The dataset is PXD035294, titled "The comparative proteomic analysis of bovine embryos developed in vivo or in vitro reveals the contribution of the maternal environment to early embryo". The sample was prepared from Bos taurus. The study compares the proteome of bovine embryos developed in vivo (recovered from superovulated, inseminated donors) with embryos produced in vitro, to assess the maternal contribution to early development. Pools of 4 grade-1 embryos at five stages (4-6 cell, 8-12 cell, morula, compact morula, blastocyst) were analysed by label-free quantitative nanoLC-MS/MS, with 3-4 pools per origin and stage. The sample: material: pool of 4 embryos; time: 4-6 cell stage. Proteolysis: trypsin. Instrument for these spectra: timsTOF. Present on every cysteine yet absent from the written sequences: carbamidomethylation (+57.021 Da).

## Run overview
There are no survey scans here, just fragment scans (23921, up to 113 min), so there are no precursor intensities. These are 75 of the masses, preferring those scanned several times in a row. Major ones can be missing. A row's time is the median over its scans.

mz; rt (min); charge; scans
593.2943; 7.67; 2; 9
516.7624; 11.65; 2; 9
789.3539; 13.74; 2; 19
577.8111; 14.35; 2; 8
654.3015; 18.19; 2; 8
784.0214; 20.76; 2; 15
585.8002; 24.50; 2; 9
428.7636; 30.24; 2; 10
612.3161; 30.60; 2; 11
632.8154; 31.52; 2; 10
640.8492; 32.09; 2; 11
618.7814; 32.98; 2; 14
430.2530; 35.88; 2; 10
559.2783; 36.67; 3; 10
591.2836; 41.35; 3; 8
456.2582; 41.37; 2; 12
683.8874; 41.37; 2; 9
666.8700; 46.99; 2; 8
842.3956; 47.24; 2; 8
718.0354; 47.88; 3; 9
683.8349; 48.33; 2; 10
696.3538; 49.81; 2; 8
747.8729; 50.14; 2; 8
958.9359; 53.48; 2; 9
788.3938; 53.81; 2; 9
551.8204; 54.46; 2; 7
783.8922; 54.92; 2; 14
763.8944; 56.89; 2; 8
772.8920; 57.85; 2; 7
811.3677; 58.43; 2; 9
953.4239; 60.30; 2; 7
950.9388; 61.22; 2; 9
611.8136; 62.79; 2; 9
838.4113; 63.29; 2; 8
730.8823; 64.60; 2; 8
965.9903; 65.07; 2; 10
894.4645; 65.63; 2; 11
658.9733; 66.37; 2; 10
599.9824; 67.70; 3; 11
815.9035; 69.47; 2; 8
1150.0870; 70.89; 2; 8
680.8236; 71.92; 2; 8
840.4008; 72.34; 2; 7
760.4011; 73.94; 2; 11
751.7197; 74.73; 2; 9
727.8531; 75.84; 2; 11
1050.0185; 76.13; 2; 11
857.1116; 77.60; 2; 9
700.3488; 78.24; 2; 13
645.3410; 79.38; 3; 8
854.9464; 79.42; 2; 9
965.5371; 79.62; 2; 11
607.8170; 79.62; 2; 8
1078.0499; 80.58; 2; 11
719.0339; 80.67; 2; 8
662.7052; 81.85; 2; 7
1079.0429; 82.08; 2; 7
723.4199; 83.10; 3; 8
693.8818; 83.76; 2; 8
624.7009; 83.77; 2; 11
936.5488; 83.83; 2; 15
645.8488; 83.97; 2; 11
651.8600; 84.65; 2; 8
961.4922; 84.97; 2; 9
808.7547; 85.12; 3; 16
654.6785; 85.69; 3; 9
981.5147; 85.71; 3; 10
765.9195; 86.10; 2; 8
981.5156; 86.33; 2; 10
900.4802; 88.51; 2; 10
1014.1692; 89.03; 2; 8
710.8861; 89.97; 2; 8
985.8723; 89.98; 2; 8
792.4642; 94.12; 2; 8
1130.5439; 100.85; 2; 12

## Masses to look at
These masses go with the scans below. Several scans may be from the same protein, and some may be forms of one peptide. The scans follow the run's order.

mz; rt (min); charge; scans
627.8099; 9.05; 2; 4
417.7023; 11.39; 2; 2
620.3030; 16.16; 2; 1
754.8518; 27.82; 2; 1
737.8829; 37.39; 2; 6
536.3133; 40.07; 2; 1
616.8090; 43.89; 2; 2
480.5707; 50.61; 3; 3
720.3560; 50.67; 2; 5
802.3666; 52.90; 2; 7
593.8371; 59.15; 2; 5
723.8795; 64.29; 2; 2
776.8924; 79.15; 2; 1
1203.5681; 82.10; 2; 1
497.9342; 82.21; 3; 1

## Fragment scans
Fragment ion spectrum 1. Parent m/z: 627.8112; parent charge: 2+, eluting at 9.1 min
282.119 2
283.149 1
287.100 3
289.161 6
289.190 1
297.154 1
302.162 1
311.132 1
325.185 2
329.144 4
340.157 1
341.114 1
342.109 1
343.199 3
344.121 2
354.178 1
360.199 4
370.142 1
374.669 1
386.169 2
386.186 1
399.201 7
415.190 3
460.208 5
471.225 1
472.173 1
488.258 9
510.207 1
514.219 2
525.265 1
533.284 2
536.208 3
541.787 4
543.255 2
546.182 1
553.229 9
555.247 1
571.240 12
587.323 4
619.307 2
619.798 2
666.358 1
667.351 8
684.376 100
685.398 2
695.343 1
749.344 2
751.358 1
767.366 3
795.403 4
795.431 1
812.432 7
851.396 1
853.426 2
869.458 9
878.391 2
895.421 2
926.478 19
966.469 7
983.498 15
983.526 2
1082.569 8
Best candidate: GDVGGGQPVQANR [very high, 99%]
Protein: 1-aminocyclopropane-1-carboxylate synthase homolog (inactive) like (ACCSL, A0AAA9T1J8)
Peak assignments: y(6)+ 684.376; y(9)+ 926.478; y(10)+ 983.498; b(7)+ 571.240; y(4)+ 488.258; y(8)+ 869.458; b(7)-H2O+ 553.229; y(6)-NH3+ 667.351; y(11)+ 1082.569; y(7)+ 812.432; b(11)+ 966.469; y(2)+ 289.161; b(4)+ 329.144; y(5)+ 587.323; y(3)+ 360.199; y(11)++ 541.787; y(7)-NH3+ 795.403; b(9)+ 767.366; b(5)+ 386.169; parent-NH3++ 619.307; int QPV 325.185; b(10)-NH3+ 878.391; b(10)+ 895.421; y(4)-NH3+ 471.225; b(4)-H2O+ 311.132

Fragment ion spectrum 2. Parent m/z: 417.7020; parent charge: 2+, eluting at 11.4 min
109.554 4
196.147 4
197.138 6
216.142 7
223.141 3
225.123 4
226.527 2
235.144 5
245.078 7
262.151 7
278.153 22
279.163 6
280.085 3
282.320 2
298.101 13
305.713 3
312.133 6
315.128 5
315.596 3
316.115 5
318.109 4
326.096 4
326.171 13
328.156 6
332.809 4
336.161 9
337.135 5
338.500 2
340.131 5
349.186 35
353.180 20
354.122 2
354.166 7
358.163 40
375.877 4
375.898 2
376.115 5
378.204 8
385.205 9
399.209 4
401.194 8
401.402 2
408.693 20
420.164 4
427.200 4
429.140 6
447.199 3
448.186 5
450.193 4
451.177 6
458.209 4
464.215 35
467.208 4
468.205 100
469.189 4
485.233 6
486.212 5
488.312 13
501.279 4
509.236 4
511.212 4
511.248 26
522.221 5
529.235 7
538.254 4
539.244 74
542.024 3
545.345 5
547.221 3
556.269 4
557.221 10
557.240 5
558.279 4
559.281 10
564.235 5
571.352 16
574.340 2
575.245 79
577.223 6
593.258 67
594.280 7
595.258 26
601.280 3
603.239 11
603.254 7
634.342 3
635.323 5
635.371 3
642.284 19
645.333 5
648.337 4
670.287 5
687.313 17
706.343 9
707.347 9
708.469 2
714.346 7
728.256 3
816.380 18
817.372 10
Best candidate: QLEDAMK [very high, 98%]
Protein: 1-aminocyclopropane-1-carboxylate synthase homolog (inactive) like (ACCSL, A0AAA9T1J8)
Peak assignments: b(4)-H2O+ 468.205; y(5)-H2O+ 575.245; b(5)-H2O+ 539.244; y(5)+ 593.258; y(4)+ 464.215; y(3)+ 349.186; y(2)+ 278.153; parent-H2O++ 408.693; b(3)-H2O+ 353.180; int EDA-H2O 298.101; y(6)+ 706.343; int ED 245.078; b(3)-NH3+ 354.166; b(4)+ 486.212; int EDA 316.115; b(6)-H2O+ 670.287; int DAM 318.109; b(2)-NH3+ 225.123; b(4)-NH3+ 469.189; y(4)-NH3+ 447.199

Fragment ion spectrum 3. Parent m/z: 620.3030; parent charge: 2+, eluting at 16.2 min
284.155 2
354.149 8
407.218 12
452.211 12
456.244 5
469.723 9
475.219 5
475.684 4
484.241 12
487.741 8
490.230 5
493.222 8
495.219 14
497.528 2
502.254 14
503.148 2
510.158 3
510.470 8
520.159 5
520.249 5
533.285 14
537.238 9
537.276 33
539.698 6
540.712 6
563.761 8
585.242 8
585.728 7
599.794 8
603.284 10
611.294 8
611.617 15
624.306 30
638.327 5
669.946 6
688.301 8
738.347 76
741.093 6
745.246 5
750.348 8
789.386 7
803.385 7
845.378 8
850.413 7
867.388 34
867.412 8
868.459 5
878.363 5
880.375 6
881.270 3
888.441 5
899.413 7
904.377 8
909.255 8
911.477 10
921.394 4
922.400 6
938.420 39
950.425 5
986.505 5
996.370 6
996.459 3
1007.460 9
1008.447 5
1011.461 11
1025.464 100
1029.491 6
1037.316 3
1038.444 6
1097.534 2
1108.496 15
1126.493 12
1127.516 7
Best candidate: LTSAENSNFTR [very high, 99%]
Protein: Phospholipase A2 (PLA2G4F, F1MNU5)
Peak assignments: y(9)+ 1025.464; y(6)+ 738.347; y(8)+ 938.420; y(7)+ 867.388; y(4)+ 537.276; y(5)+ 624.306; y(10)-H2O+ 1108.496; b(5)+ 502.254; y(10)+ 1126.493; b(5)-H2O+ 484.241; y(8)++ 469.723; y(9)-H2O+ 1007.460; y(10)++ 563.761; parent-H2O++ 611.294; y(4)-NH3+ 520.249; y(9)-NH3+ 1008.447; y(8)-NH3+ 921.394; b(3)-H2O+ 284.155

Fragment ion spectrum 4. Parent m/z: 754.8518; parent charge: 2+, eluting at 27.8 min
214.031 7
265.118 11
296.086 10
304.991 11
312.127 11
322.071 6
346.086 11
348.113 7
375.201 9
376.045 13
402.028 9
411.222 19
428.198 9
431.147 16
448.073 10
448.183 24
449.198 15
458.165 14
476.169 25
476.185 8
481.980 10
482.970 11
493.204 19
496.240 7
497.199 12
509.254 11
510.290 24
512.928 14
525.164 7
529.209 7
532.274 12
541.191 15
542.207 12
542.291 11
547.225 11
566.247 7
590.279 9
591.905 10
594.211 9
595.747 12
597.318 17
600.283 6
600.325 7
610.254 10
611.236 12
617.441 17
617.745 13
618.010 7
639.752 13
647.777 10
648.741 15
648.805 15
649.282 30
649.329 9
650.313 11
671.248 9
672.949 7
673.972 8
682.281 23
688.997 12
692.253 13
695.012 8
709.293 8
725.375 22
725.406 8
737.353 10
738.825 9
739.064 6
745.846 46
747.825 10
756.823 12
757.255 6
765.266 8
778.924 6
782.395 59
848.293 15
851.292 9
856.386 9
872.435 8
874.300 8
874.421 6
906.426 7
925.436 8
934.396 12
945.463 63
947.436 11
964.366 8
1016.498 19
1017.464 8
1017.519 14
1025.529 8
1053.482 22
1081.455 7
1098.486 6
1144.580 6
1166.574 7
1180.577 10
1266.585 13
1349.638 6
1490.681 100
Best candidate: QNSYAYGQSVTYK [very high, 99%]
Protein: CD55 molecule (CD55, G3X6M2)
Peak assignments: y(8)+ 945.463; y(7)+ 782.395; parent-H2O++ 745.846; y(4)+ 510.290; y(6)+ 725.375; b(4)+ 493.204; y(3)+ 411.222; y(9)+ 1016.498; y(5)+ 597.318; y(11)+ 1266.585; b(5)-NH3+ 547.225; b(3)-H2O+ 312.127; y(10)++ 590.279; b(4)-NH3+ 476.185; b(6)-H2O+ 709.293; b(10)-NH3+ 1081.455; b(10)+ 1098.486

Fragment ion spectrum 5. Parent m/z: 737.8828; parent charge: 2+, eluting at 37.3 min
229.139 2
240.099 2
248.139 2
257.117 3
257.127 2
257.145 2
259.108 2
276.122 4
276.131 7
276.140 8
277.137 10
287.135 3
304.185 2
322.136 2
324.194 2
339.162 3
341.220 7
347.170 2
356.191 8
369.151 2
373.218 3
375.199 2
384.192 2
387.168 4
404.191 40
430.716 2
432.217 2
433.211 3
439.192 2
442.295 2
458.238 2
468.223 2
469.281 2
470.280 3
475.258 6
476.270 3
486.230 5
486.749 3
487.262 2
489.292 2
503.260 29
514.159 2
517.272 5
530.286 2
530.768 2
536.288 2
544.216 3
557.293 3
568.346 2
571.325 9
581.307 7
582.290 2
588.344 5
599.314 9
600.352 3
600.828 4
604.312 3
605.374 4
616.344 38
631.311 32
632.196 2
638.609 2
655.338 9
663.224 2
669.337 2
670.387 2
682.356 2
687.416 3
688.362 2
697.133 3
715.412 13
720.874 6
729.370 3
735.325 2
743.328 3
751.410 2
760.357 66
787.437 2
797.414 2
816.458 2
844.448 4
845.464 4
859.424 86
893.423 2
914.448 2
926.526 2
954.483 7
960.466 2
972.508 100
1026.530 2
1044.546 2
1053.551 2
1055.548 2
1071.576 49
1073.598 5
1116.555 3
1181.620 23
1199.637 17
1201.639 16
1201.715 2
Best candidate: FQQVLVEQAQER [very high, 99%]
Protein: 1-aminocyclopropane-1-carboxylate synthase homolog (inactive) like (ACCSL, A0AAA9T1J8)
Peak assignments: b(8)+ 972.508; y(7)+ 859.424; y(6)+ 760.357; y(9)+ 1071.576; b(3)+ 404.191; b(5)+ 616.344; y(5)+ 631.311; b(4)+ 503.260; y(10)-H2O+ 1181.620; y(10)+ 1199.637; b(6)+ 715.412; b(5)-NH3+ 599.314; y(11)-H2O++ 655.338; int QQV 356.191; b(2)+ 276.131; int QVL 341.220; y(8)-H2O+ 954.483; a(5)+ 588.344; b(4)-NH3+ 486.230; b(7)+ 844.448; b(3)-NH3+ 387.168; a(6)+ 687.416; y(6)-NH3+ 743.328; y(2)-NH3+ 287.135; parent-NH3++ 729.370; y(9)-H2O+ 1053.551; b(2)-NH3+ 259.108; y(9)++ 536.288; b(9)-NH3+ 1026.530; y(3)+ 432.217; a(7)+ 816.458; a(2)+ 248.139

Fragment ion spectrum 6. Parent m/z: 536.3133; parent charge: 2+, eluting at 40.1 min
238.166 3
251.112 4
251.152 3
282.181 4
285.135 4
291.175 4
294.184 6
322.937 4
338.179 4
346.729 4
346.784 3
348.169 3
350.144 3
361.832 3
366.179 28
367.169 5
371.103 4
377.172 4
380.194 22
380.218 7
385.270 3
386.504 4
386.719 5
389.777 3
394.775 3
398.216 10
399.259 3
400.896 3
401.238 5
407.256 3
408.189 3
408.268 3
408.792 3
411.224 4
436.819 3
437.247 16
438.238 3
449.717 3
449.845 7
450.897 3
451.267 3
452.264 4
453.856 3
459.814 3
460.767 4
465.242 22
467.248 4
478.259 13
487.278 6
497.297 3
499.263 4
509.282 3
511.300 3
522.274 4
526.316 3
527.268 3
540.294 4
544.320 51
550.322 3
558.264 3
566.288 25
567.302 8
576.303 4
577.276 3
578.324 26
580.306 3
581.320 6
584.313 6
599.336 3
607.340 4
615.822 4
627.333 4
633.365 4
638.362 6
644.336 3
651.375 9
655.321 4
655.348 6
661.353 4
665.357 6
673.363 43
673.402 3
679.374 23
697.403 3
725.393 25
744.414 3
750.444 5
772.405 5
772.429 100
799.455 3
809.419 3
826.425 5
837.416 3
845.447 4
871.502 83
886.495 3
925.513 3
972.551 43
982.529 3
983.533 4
Best candidate: VTVVEHLFK [very high, 99%]
Protein: Growth/differentiation factor 9 (GDF9, Q9GK68)
Peak assignments: y(6)+ 772.429; y(7)+ 871.502; y(4)+ 544.320; y(8)+ 972.551; y(5)+ 673.363; int VEH 366.179; int VVEH 465.242; int EHL 380.194; y(8)-NH3++ 478.259; int HLF 398.216; y(5)-H2O+ 655.348; y(2)+ 294.184; b(6)+ 665.357; y(6)++ 386.719; b(3)-H2O+ 282.181; b(8)+ 925.513; b(4)+ 399.259; int HL 251.152

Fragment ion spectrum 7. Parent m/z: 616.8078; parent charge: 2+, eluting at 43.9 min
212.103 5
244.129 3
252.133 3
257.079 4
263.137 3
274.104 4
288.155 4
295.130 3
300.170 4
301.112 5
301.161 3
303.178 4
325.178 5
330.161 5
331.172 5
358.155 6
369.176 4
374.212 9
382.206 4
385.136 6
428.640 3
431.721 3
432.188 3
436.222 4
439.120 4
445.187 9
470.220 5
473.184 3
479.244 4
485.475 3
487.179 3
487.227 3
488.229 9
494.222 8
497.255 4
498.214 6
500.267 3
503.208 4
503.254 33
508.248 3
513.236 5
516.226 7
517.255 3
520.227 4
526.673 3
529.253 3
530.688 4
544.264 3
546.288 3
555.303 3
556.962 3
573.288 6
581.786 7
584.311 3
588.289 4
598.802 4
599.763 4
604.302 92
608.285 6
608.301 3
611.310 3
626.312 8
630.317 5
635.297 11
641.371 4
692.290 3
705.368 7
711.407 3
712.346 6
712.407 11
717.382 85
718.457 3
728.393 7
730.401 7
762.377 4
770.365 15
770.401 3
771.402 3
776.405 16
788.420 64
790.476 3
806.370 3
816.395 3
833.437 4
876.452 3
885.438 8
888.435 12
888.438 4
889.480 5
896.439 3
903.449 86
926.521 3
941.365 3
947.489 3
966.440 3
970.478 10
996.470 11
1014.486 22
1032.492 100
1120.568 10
Best candidate: SLEDALTEAQR [very high, 99%]
Protein: Structural maintenance of chromosomes protein (SMC2, F1MY41)
Peak assignments: y(9)+ 1032.492; y(5)+ 604.302; y(8)+ 903.449; y(6)+ 717.382; y(7)+ 788.420; y(4)+ 503.254; y(9)-H2O+ 1014.486; a(5)+ 488.229; b(4)+ 445.187; y(3)+ 374.212; y(8)-H2O+ 885.438; b(5)+ 516.226; b(5)-H2O+ 498.214; b(7)-H2O+ 712.346; int LED 358.155; y(10)++ 573.288; b(3)+ 330.161; y(2)+ 303.178; y(7)-NH3+ 771.402; parent-NH3++ 608.301; y(7)-H2O+ 770.401

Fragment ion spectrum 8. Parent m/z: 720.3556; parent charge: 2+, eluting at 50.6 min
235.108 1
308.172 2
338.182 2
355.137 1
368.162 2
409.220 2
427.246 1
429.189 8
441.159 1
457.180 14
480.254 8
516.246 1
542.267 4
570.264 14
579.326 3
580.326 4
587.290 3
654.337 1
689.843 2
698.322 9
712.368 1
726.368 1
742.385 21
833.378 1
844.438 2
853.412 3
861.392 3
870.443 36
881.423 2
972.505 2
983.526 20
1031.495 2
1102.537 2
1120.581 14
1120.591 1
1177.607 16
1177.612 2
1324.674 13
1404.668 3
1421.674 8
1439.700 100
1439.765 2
Best candidate: DFGHIQYVAAYR [very high, 99%]
Protein: Lactadherin (MFGE8, Q95114)
Peak assignments: parent+ 1439.700; y(7)+ 870.443; y(6)+ 742.385; y(8)+ 983.526; b(5)+ 570.264; b(4)+ 457.180; y(11)+ 1324.674; b(6)+ 698.322; a(4)+ 429.189; y(4)+ 480.254; a(5)+ 542.267; y(7)-NH3+ 853.412; y(5)+ 579.326; b(7)+ 861.392; y(2)+ 338.182; y(3)+ 409.220; b(10)+ 1102.537; b(9)+ 1031.495; int GHI 308.172; y(10)+ 1177.612; b(9)++ 516.246; a(2)+ 235.108; y(11)-NH3++ 654.337; y(9)+ 1120.591

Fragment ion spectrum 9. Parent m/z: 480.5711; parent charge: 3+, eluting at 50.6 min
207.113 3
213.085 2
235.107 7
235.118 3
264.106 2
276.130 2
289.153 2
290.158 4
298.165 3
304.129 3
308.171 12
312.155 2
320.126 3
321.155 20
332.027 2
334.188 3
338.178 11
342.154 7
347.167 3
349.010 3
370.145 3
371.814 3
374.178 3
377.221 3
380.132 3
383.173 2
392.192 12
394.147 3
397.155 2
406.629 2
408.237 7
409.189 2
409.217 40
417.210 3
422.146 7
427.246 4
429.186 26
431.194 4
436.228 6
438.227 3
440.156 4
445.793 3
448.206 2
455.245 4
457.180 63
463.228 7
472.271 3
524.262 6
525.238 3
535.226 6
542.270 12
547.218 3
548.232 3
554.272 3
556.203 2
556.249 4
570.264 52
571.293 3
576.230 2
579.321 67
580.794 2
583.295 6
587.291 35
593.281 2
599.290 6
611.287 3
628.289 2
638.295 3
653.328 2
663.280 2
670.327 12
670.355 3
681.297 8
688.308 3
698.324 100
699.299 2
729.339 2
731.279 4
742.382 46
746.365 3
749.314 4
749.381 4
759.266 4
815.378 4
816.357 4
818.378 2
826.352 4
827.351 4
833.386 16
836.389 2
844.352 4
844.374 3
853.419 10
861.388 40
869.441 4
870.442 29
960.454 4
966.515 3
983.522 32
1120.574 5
The same neutral mass as scan 8, at another charge and at about the same time. Shared peaks include scan 8's b(7)+, y(2)+, y(3)+, y(5)+, y(6)+, y(7)+, y(8)+ and y(9)+.
Best candidate: DFGHIQYVAAYR [very high, 99%]
Protein: Lactadherin (MFGE8, Q95114)
Peak assignments: b(6)+ 698.324; y(5)+ 579.321; b(4)+ 457.180; b(5)+ 570.264; y(6)+ 742.382; y(3)+ 409.217; b(7)+ 861.388; y(8)+ 983.522; y(7)+ 870.442; a(4)+ 429.186; y(2)-NH3+ 321.155; a(7)+ 833.386; int GHI 308.171; a(6)+ 670.327; y(3)-NH3+ 392.192; a(5)+ 542.270; y(2)+ 338.178; y(7)-NH3+ 853.419; b(6)-NH3+ 681.297; a(2)+ 235.107; int FGH 342.154; y(4)-NH3+ 463.228; int GHIQ 436.228; y(9)+ 1120.574; b(7)++ 431.194; b(7)-NH3+ 844.352; b(8)+ 960.454; y(8)-NH3+ 966.515; b(3)+ 320.126; y(10)-NH3++ 580.794

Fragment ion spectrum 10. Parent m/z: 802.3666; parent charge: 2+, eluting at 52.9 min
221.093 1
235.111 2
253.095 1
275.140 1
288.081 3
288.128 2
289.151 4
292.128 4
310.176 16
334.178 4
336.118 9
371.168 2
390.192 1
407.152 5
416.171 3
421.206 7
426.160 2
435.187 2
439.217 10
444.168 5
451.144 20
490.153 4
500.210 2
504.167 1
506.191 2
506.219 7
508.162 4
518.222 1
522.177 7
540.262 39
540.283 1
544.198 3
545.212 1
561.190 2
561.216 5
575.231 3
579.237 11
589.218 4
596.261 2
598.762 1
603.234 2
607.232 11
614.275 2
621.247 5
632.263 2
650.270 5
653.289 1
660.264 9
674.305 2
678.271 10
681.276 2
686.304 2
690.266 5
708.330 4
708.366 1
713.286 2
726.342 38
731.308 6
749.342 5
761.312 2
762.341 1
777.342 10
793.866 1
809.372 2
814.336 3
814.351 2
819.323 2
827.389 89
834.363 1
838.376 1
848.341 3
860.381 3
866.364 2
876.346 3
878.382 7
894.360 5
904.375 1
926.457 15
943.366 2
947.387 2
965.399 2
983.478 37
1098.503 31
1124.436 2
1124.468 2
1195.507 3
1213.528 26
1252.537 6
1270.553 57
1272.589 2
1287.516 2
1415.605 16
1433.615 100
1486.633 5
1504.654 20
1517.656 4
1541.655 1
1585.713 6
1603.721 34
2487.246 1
Best candidate: VAYGDDGVTWTEYK [very high, 99%]
Protein: Lactadherin (MFGE8, Q95114)
Peak assignments: y(12)+ 1433.615; y(6)+ 827.389; y(11)+ 1270.553; y(4)+ 540.262; y(5)+ 726.342; y(8)+ 983.478; parent+ 1603.721; y(9)+ 1098.503; y(10)+ 1213.528; y(13)+ 1504.654; int YGDD 451.144; y(2)+ 310.176; y(12)-H2O+ 1415.605; y(7)+ 926.457; b(7)+ 678.271; y(3)+ 439.217; b(8)+ 777.342; int YGD 336.118; b(7)-H2O+ 660.264; y(3)-H2O+ 421.206; b(9)+ 878.382; b(5)+ 506.219; y(11)-H2O+ 1252.537; b(6)+ 621.247; y(13)-H2O+ 1486.633; int AYGD 407.152; a(8)+ 749.342; a(7)+ 650.270; b(3)+ 334.178; int AYG 292.128; y(5)-H2O+ 708.330; int GDD 288.081; b(9)-H2O+ 860.381; y(10)-H2O+ 1195.507; b(6)-H2O+ 603.234; y(6)-H2O+ 809.372; y(10)-NH3++ 598.762; int TWTE 518.222

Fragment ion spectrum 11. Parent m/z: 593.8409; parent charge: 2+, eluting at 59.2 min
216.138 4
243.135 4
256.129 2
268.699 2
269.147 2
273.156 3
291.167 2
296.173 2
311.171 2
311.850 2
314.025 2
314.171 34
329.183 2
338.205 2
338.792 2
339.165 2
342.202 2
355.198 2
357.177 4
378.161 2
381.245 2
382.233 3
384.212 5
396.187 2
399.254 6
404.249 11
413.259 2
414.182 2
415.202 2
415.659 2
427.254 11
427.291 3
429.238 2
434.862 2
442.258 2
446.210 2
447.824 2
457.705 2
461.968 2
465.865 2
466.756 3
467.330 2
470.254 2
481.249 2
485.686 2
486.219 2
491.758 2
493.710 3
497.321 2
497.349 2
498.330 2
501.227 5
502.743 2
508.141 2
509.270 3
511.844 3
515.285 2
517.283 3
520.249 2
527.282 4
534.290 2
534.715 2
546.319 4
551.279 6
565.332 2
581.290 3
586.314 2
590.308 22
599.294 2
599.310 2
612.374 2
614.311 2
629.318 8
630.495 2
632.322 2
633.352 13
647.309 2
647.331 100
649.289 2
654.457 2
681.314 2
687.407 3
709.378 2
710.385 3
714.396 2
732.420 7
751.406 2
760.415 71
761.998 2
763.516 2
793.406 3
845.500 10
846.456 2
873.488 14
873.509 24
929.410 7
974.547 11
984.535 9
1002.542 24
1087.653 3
Best candidate: AIEILGGELGSK [high, 90%]
Protein: Fumarate hydratase, mitochondrial (FH, Q148D3)
Peak assignments: y(7)+ 647.331; y(8)+ 760.415; b(3)+ 314.171; y(9)+ 873.509; y(10)+ 1002.542; y(6)+ 590.308; b(4)+ 427.254; y(4)+ 404.249; y(10)-H2O+ 984.535; y(7)-H2O+ 629.318; int IE 243.135; int LGGE 357.177; y(2)-H2O+ 216.138; y(3)-H2O+ 273.156; y(5)-H2O+ 515.285; y(3)+ 291.167
Probably co-isolated: VLELVSITANK (2+, m/z 593.85): b(3)+ 342.202; y(5)+ 546.319; y(6)+ 633.352; y(7)+ 732.420; y(8)+ 845.500; y(9)+ 974.547

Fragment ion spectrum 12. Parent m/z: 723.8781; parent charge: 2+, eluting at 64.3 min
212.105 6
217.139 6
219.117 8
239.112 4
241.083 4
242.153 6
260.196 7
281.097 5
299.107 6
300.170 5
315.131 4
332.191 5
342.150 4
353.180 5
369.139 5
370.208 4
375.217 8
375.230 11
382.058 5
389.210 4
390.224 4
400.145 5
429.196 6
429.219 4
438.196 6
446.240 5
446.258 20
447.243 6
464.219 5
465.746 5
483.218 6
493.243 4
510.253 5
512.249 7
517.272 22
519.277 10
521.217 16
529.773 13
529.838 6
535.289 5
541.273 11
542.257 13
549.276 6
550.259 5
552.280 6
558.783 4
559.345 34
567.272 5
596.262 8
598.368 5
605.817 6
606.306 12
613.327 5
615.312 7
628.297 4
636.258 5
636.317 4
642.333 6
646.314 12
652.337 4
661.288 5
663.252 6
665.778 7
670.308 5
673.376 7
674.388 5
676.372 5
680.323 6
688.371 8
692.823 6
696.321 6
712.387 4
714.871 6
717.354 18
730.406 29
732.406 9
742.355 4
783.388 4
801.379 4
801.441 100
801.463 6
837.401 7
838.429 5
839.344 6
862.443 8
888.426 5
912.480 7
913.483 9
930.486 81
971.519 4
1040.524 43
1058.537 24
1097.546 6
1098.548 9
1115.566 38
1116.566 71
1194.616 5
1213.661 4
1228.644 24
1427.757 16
Best candidate: AFLGQEAGNLADLK [very high, 99%]
Protein: SLC3A2 protein (SLC3A2, Q08DL0)
Peak assignments: y(8)+ 801.441; y(9)+ 930.486; y(10)-H2O+ 1040.524; y(11)+ 1115.566; y(5)+ 559.345; y(7)+ 730.406; y(12)+ 1228.644; y(10)+ 1058.537; b(5)+ 517.272; y(4)+ 446.258; b(7)+ 717.354; y(10)++ 529.773; b(6)+ 646.314; y(12)-NH3++ 606.306; y(3)+ 375.230; y(11)-NH3+ 1098.548; y(13)++ 688.371; y(2)+ 260.196; y(9)-H2O+ 912.480; y(6)+ 673.376; y(11)-H2O+ 1097.546; y(11)-H2O++ 549.276; y(12)-H2O++ 605.817; parent-H2O++ 714.871; y(9)++ 465.746; b(9)+ 888.426; int FLGQ 446.240; b(3)+ 332.191; y(7)-H2O+ 712.387; b(6)-H2O+ 628.297; b(4)+ 389.210; int GQE 315.131

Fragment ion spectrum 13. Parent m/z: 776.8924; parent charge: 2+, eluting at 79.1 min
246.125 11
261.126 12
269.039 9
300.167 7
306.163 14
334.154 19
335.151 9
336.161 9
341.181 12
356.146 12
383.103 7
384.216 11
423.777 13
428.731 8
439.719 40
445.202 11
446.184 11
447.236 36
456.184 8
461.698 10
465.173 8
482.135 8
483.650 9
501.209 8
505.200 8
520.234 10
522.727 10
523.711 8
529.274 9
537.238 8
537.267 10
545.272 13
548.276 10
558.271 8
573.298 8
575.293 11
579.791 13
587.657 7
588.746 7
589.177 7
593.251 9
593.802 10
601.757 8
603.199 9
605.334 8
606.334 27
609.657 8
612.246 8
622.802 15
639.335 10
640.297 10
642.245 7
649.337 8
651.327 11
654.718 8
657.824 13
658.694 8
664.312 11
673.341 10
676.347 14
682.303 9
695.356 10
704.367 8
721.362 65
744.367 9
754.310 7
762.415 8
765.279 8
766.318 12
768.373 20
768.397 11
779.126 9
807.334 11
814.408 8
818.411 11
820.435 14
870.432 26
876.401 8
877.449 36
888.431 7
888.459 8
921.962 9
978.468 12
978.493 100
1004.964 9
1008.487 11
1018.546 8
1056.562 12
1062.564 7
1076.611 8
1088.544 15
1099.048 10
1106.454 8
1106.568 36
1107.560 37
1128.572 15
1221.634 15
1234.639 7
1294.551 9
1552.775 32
Best candidate: FWLQTGVDGFQVR [very high, 99%]
Protein: SLC3A2 protein (SLC3A2, Q08DL0)
Peak assignments: y(9)+ 978.493; y(6)+ 721.362; y(10)+ 1106.568; y(8)+ 877.449; b(3)+ 447.236; y(5)+ 606.334; b(2)+ 334.154; y(10)-H2O+ 1088.544; a(2)+ 306.163; b(5)+ 676.347; y(7)+ 820.435; y(10)-NH3++ 545.272; parent-NH3++ 768.397; b(4)+ 575.293; int WLQT 529.274; b(4)-NH3+ 558.271; b(7)-H2O+ 814.408

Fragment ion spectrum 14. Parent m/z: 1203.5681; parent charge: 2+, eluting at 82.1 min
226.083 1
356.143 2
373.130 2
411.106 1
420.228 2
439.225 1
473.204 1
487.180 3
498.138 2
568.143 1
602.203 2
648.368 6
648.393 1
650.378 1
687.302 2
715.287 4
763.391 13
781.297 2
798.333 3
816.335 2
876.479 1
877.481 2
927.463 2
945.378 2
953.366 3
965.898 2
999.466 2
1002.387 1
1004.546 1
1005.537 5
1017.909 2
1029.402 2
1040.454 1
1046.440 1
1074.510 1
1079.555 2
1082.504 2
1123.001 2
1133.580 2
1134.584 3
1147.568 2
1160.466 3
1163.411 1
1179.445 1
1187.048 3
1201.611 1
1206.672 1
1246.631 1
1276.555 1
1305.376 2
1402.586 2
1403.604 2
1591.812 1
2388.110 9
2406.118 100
Best candidate: NQEDDLTETNLEQIDPIFGSK [very high, 99%]
Protein: SLC3A2 protein (SLC3A2, Q08DL0)
Peak assignments: parent+ 2406.118; y(7)+ 763.391; y(6)+ 648.368; b(6)+ 715.287; b(4)+ 487.180; b(10)+ 1160.466; b(9)-NH3+ 1029.402; b(7)+ 816.335; b(12)+ 1402.586; b(5)+ 602.203; b(8)+ 945.378; y(10)+ 1133.580; y(9)+ 1004.546; y(8)+ 876.479; b(2)-NH3+ 226.083

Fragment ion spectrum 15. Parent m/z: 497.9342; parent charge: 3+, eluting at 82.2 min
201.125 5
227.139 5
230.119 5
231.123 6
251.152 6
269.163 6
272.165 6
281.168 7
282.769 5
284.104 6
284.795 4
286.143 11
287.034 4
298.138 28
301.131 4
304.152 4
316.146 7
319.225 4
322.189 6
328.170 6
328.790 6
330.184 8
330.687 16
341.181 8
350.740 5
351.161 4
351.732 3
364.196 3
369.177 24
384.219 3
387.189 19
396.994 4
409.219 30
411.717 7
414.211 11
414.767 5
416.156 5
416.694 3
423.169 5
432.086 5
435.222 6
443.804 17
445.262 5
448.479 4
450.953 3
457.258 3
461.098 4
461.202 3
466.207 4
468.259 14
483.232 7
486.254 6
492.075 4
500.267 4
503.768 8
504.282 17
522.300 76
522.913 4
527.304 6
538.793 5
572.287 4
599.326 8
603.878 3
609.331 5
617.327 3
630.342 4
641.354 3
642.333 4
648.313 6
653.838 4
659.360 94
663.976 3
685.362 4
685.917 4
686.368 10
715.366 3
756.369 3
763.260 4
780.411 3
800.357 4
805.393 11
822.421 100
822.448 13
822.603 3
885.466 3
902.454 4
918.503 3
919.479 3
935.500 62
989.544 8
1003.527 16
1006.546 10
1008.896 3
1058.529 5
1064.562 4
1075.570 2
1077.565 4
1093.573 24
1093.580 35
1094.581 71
Best candidate: GIDISALYHLSFR [very high, 99%]
Protein: 1-aminocyclopropane-1-carboxylate synthase homolog (inactive) like (ACCSL, A0AAA9T1J8)
Peak assignments: y(6)+ 822.421; y(5)+ 659.360; y(4)+ 522.300; y(7)+ 935.500; y(9)+ 1093.580; y(3)+ 409.219; int DISA 387.189; y(7)++ 468.259; int LYH 414.211; y(6)-NH3+ 805.393; b(3)+ 286.143; y(8)+ 1006.546; y(8)++ 503.768; y(5)++ 330.184; y(6)++ 411.717; y(2)+ 322.189; b(5)+ 486.254; int HL 251.152; int SALY 435.222; int IS 201.125; y(5)-NH3+ 642.333; int YH 301.131; y(5)-H2O+ 641.354; y(9)-H2O+ 1075.570

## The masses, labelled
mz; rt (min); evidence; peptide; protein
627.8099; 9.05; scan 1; GDVGGGQPVQANR; ACCSL
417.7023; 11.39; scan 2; QLEDAMK; ACCSL
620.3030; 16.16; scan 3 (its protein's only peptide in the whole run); LTSAENSNFTR; PLA2G4F (rests on one peptide)
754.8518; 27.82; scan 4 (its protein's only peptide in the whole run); QNSYAYGQSVTYK; CD55 (rests on one peptide)
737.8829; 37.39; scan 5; FQQVLVEQAQER; ACCSL
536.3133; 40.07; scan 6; VTVVEHLFK; GDF9
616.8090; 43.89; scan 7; SLEDALTEAQR; SMC2
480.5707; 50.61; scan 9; DFGHIQYVAAYR; MFGE8
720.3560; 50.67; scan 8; DFGHIQYVAAYR; MFGE8
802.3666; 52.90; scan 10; VAYGDDGVTWTEYK; MFGE8
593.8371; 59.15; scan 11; AIEILGGELGSK; Fumarate hydratase, mitochondrial (Q148D3)
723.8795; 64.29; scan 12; AFLGQEAGNLADLK; SLC3A2
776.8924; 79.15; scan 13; FWLQTGVDGFQVR; SLC3A2
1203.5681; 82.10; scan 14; NQEDDLTETNLEQIDPIFGSK; SLC3A2
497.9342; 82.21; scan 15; GIDISALYHLSFR; ACCSL

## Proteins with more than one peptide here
- Scans 1, 2, 5 and 15: 4 peptides of 1-aminocyclopropane-1-carboxylate synthase homolog (inactive) like (ACCSL, A0AAA9T1J8). These scans cover residues 239-251, 276-288, 683-694 and 698-704 of its 723 residues.
- Scans 8, 9 and 10: 2 peptides of Lactadherin (MFGE8, Q95114). These scans cover residues 349-374 of its 427 residues.
- Scans 12, 13 and 14: 3 peptides of SLC3A2 protein (SLC3A2, Q08DL0). These scans cover residues 173-186, 208-228 and 278-290 of its 572 residues.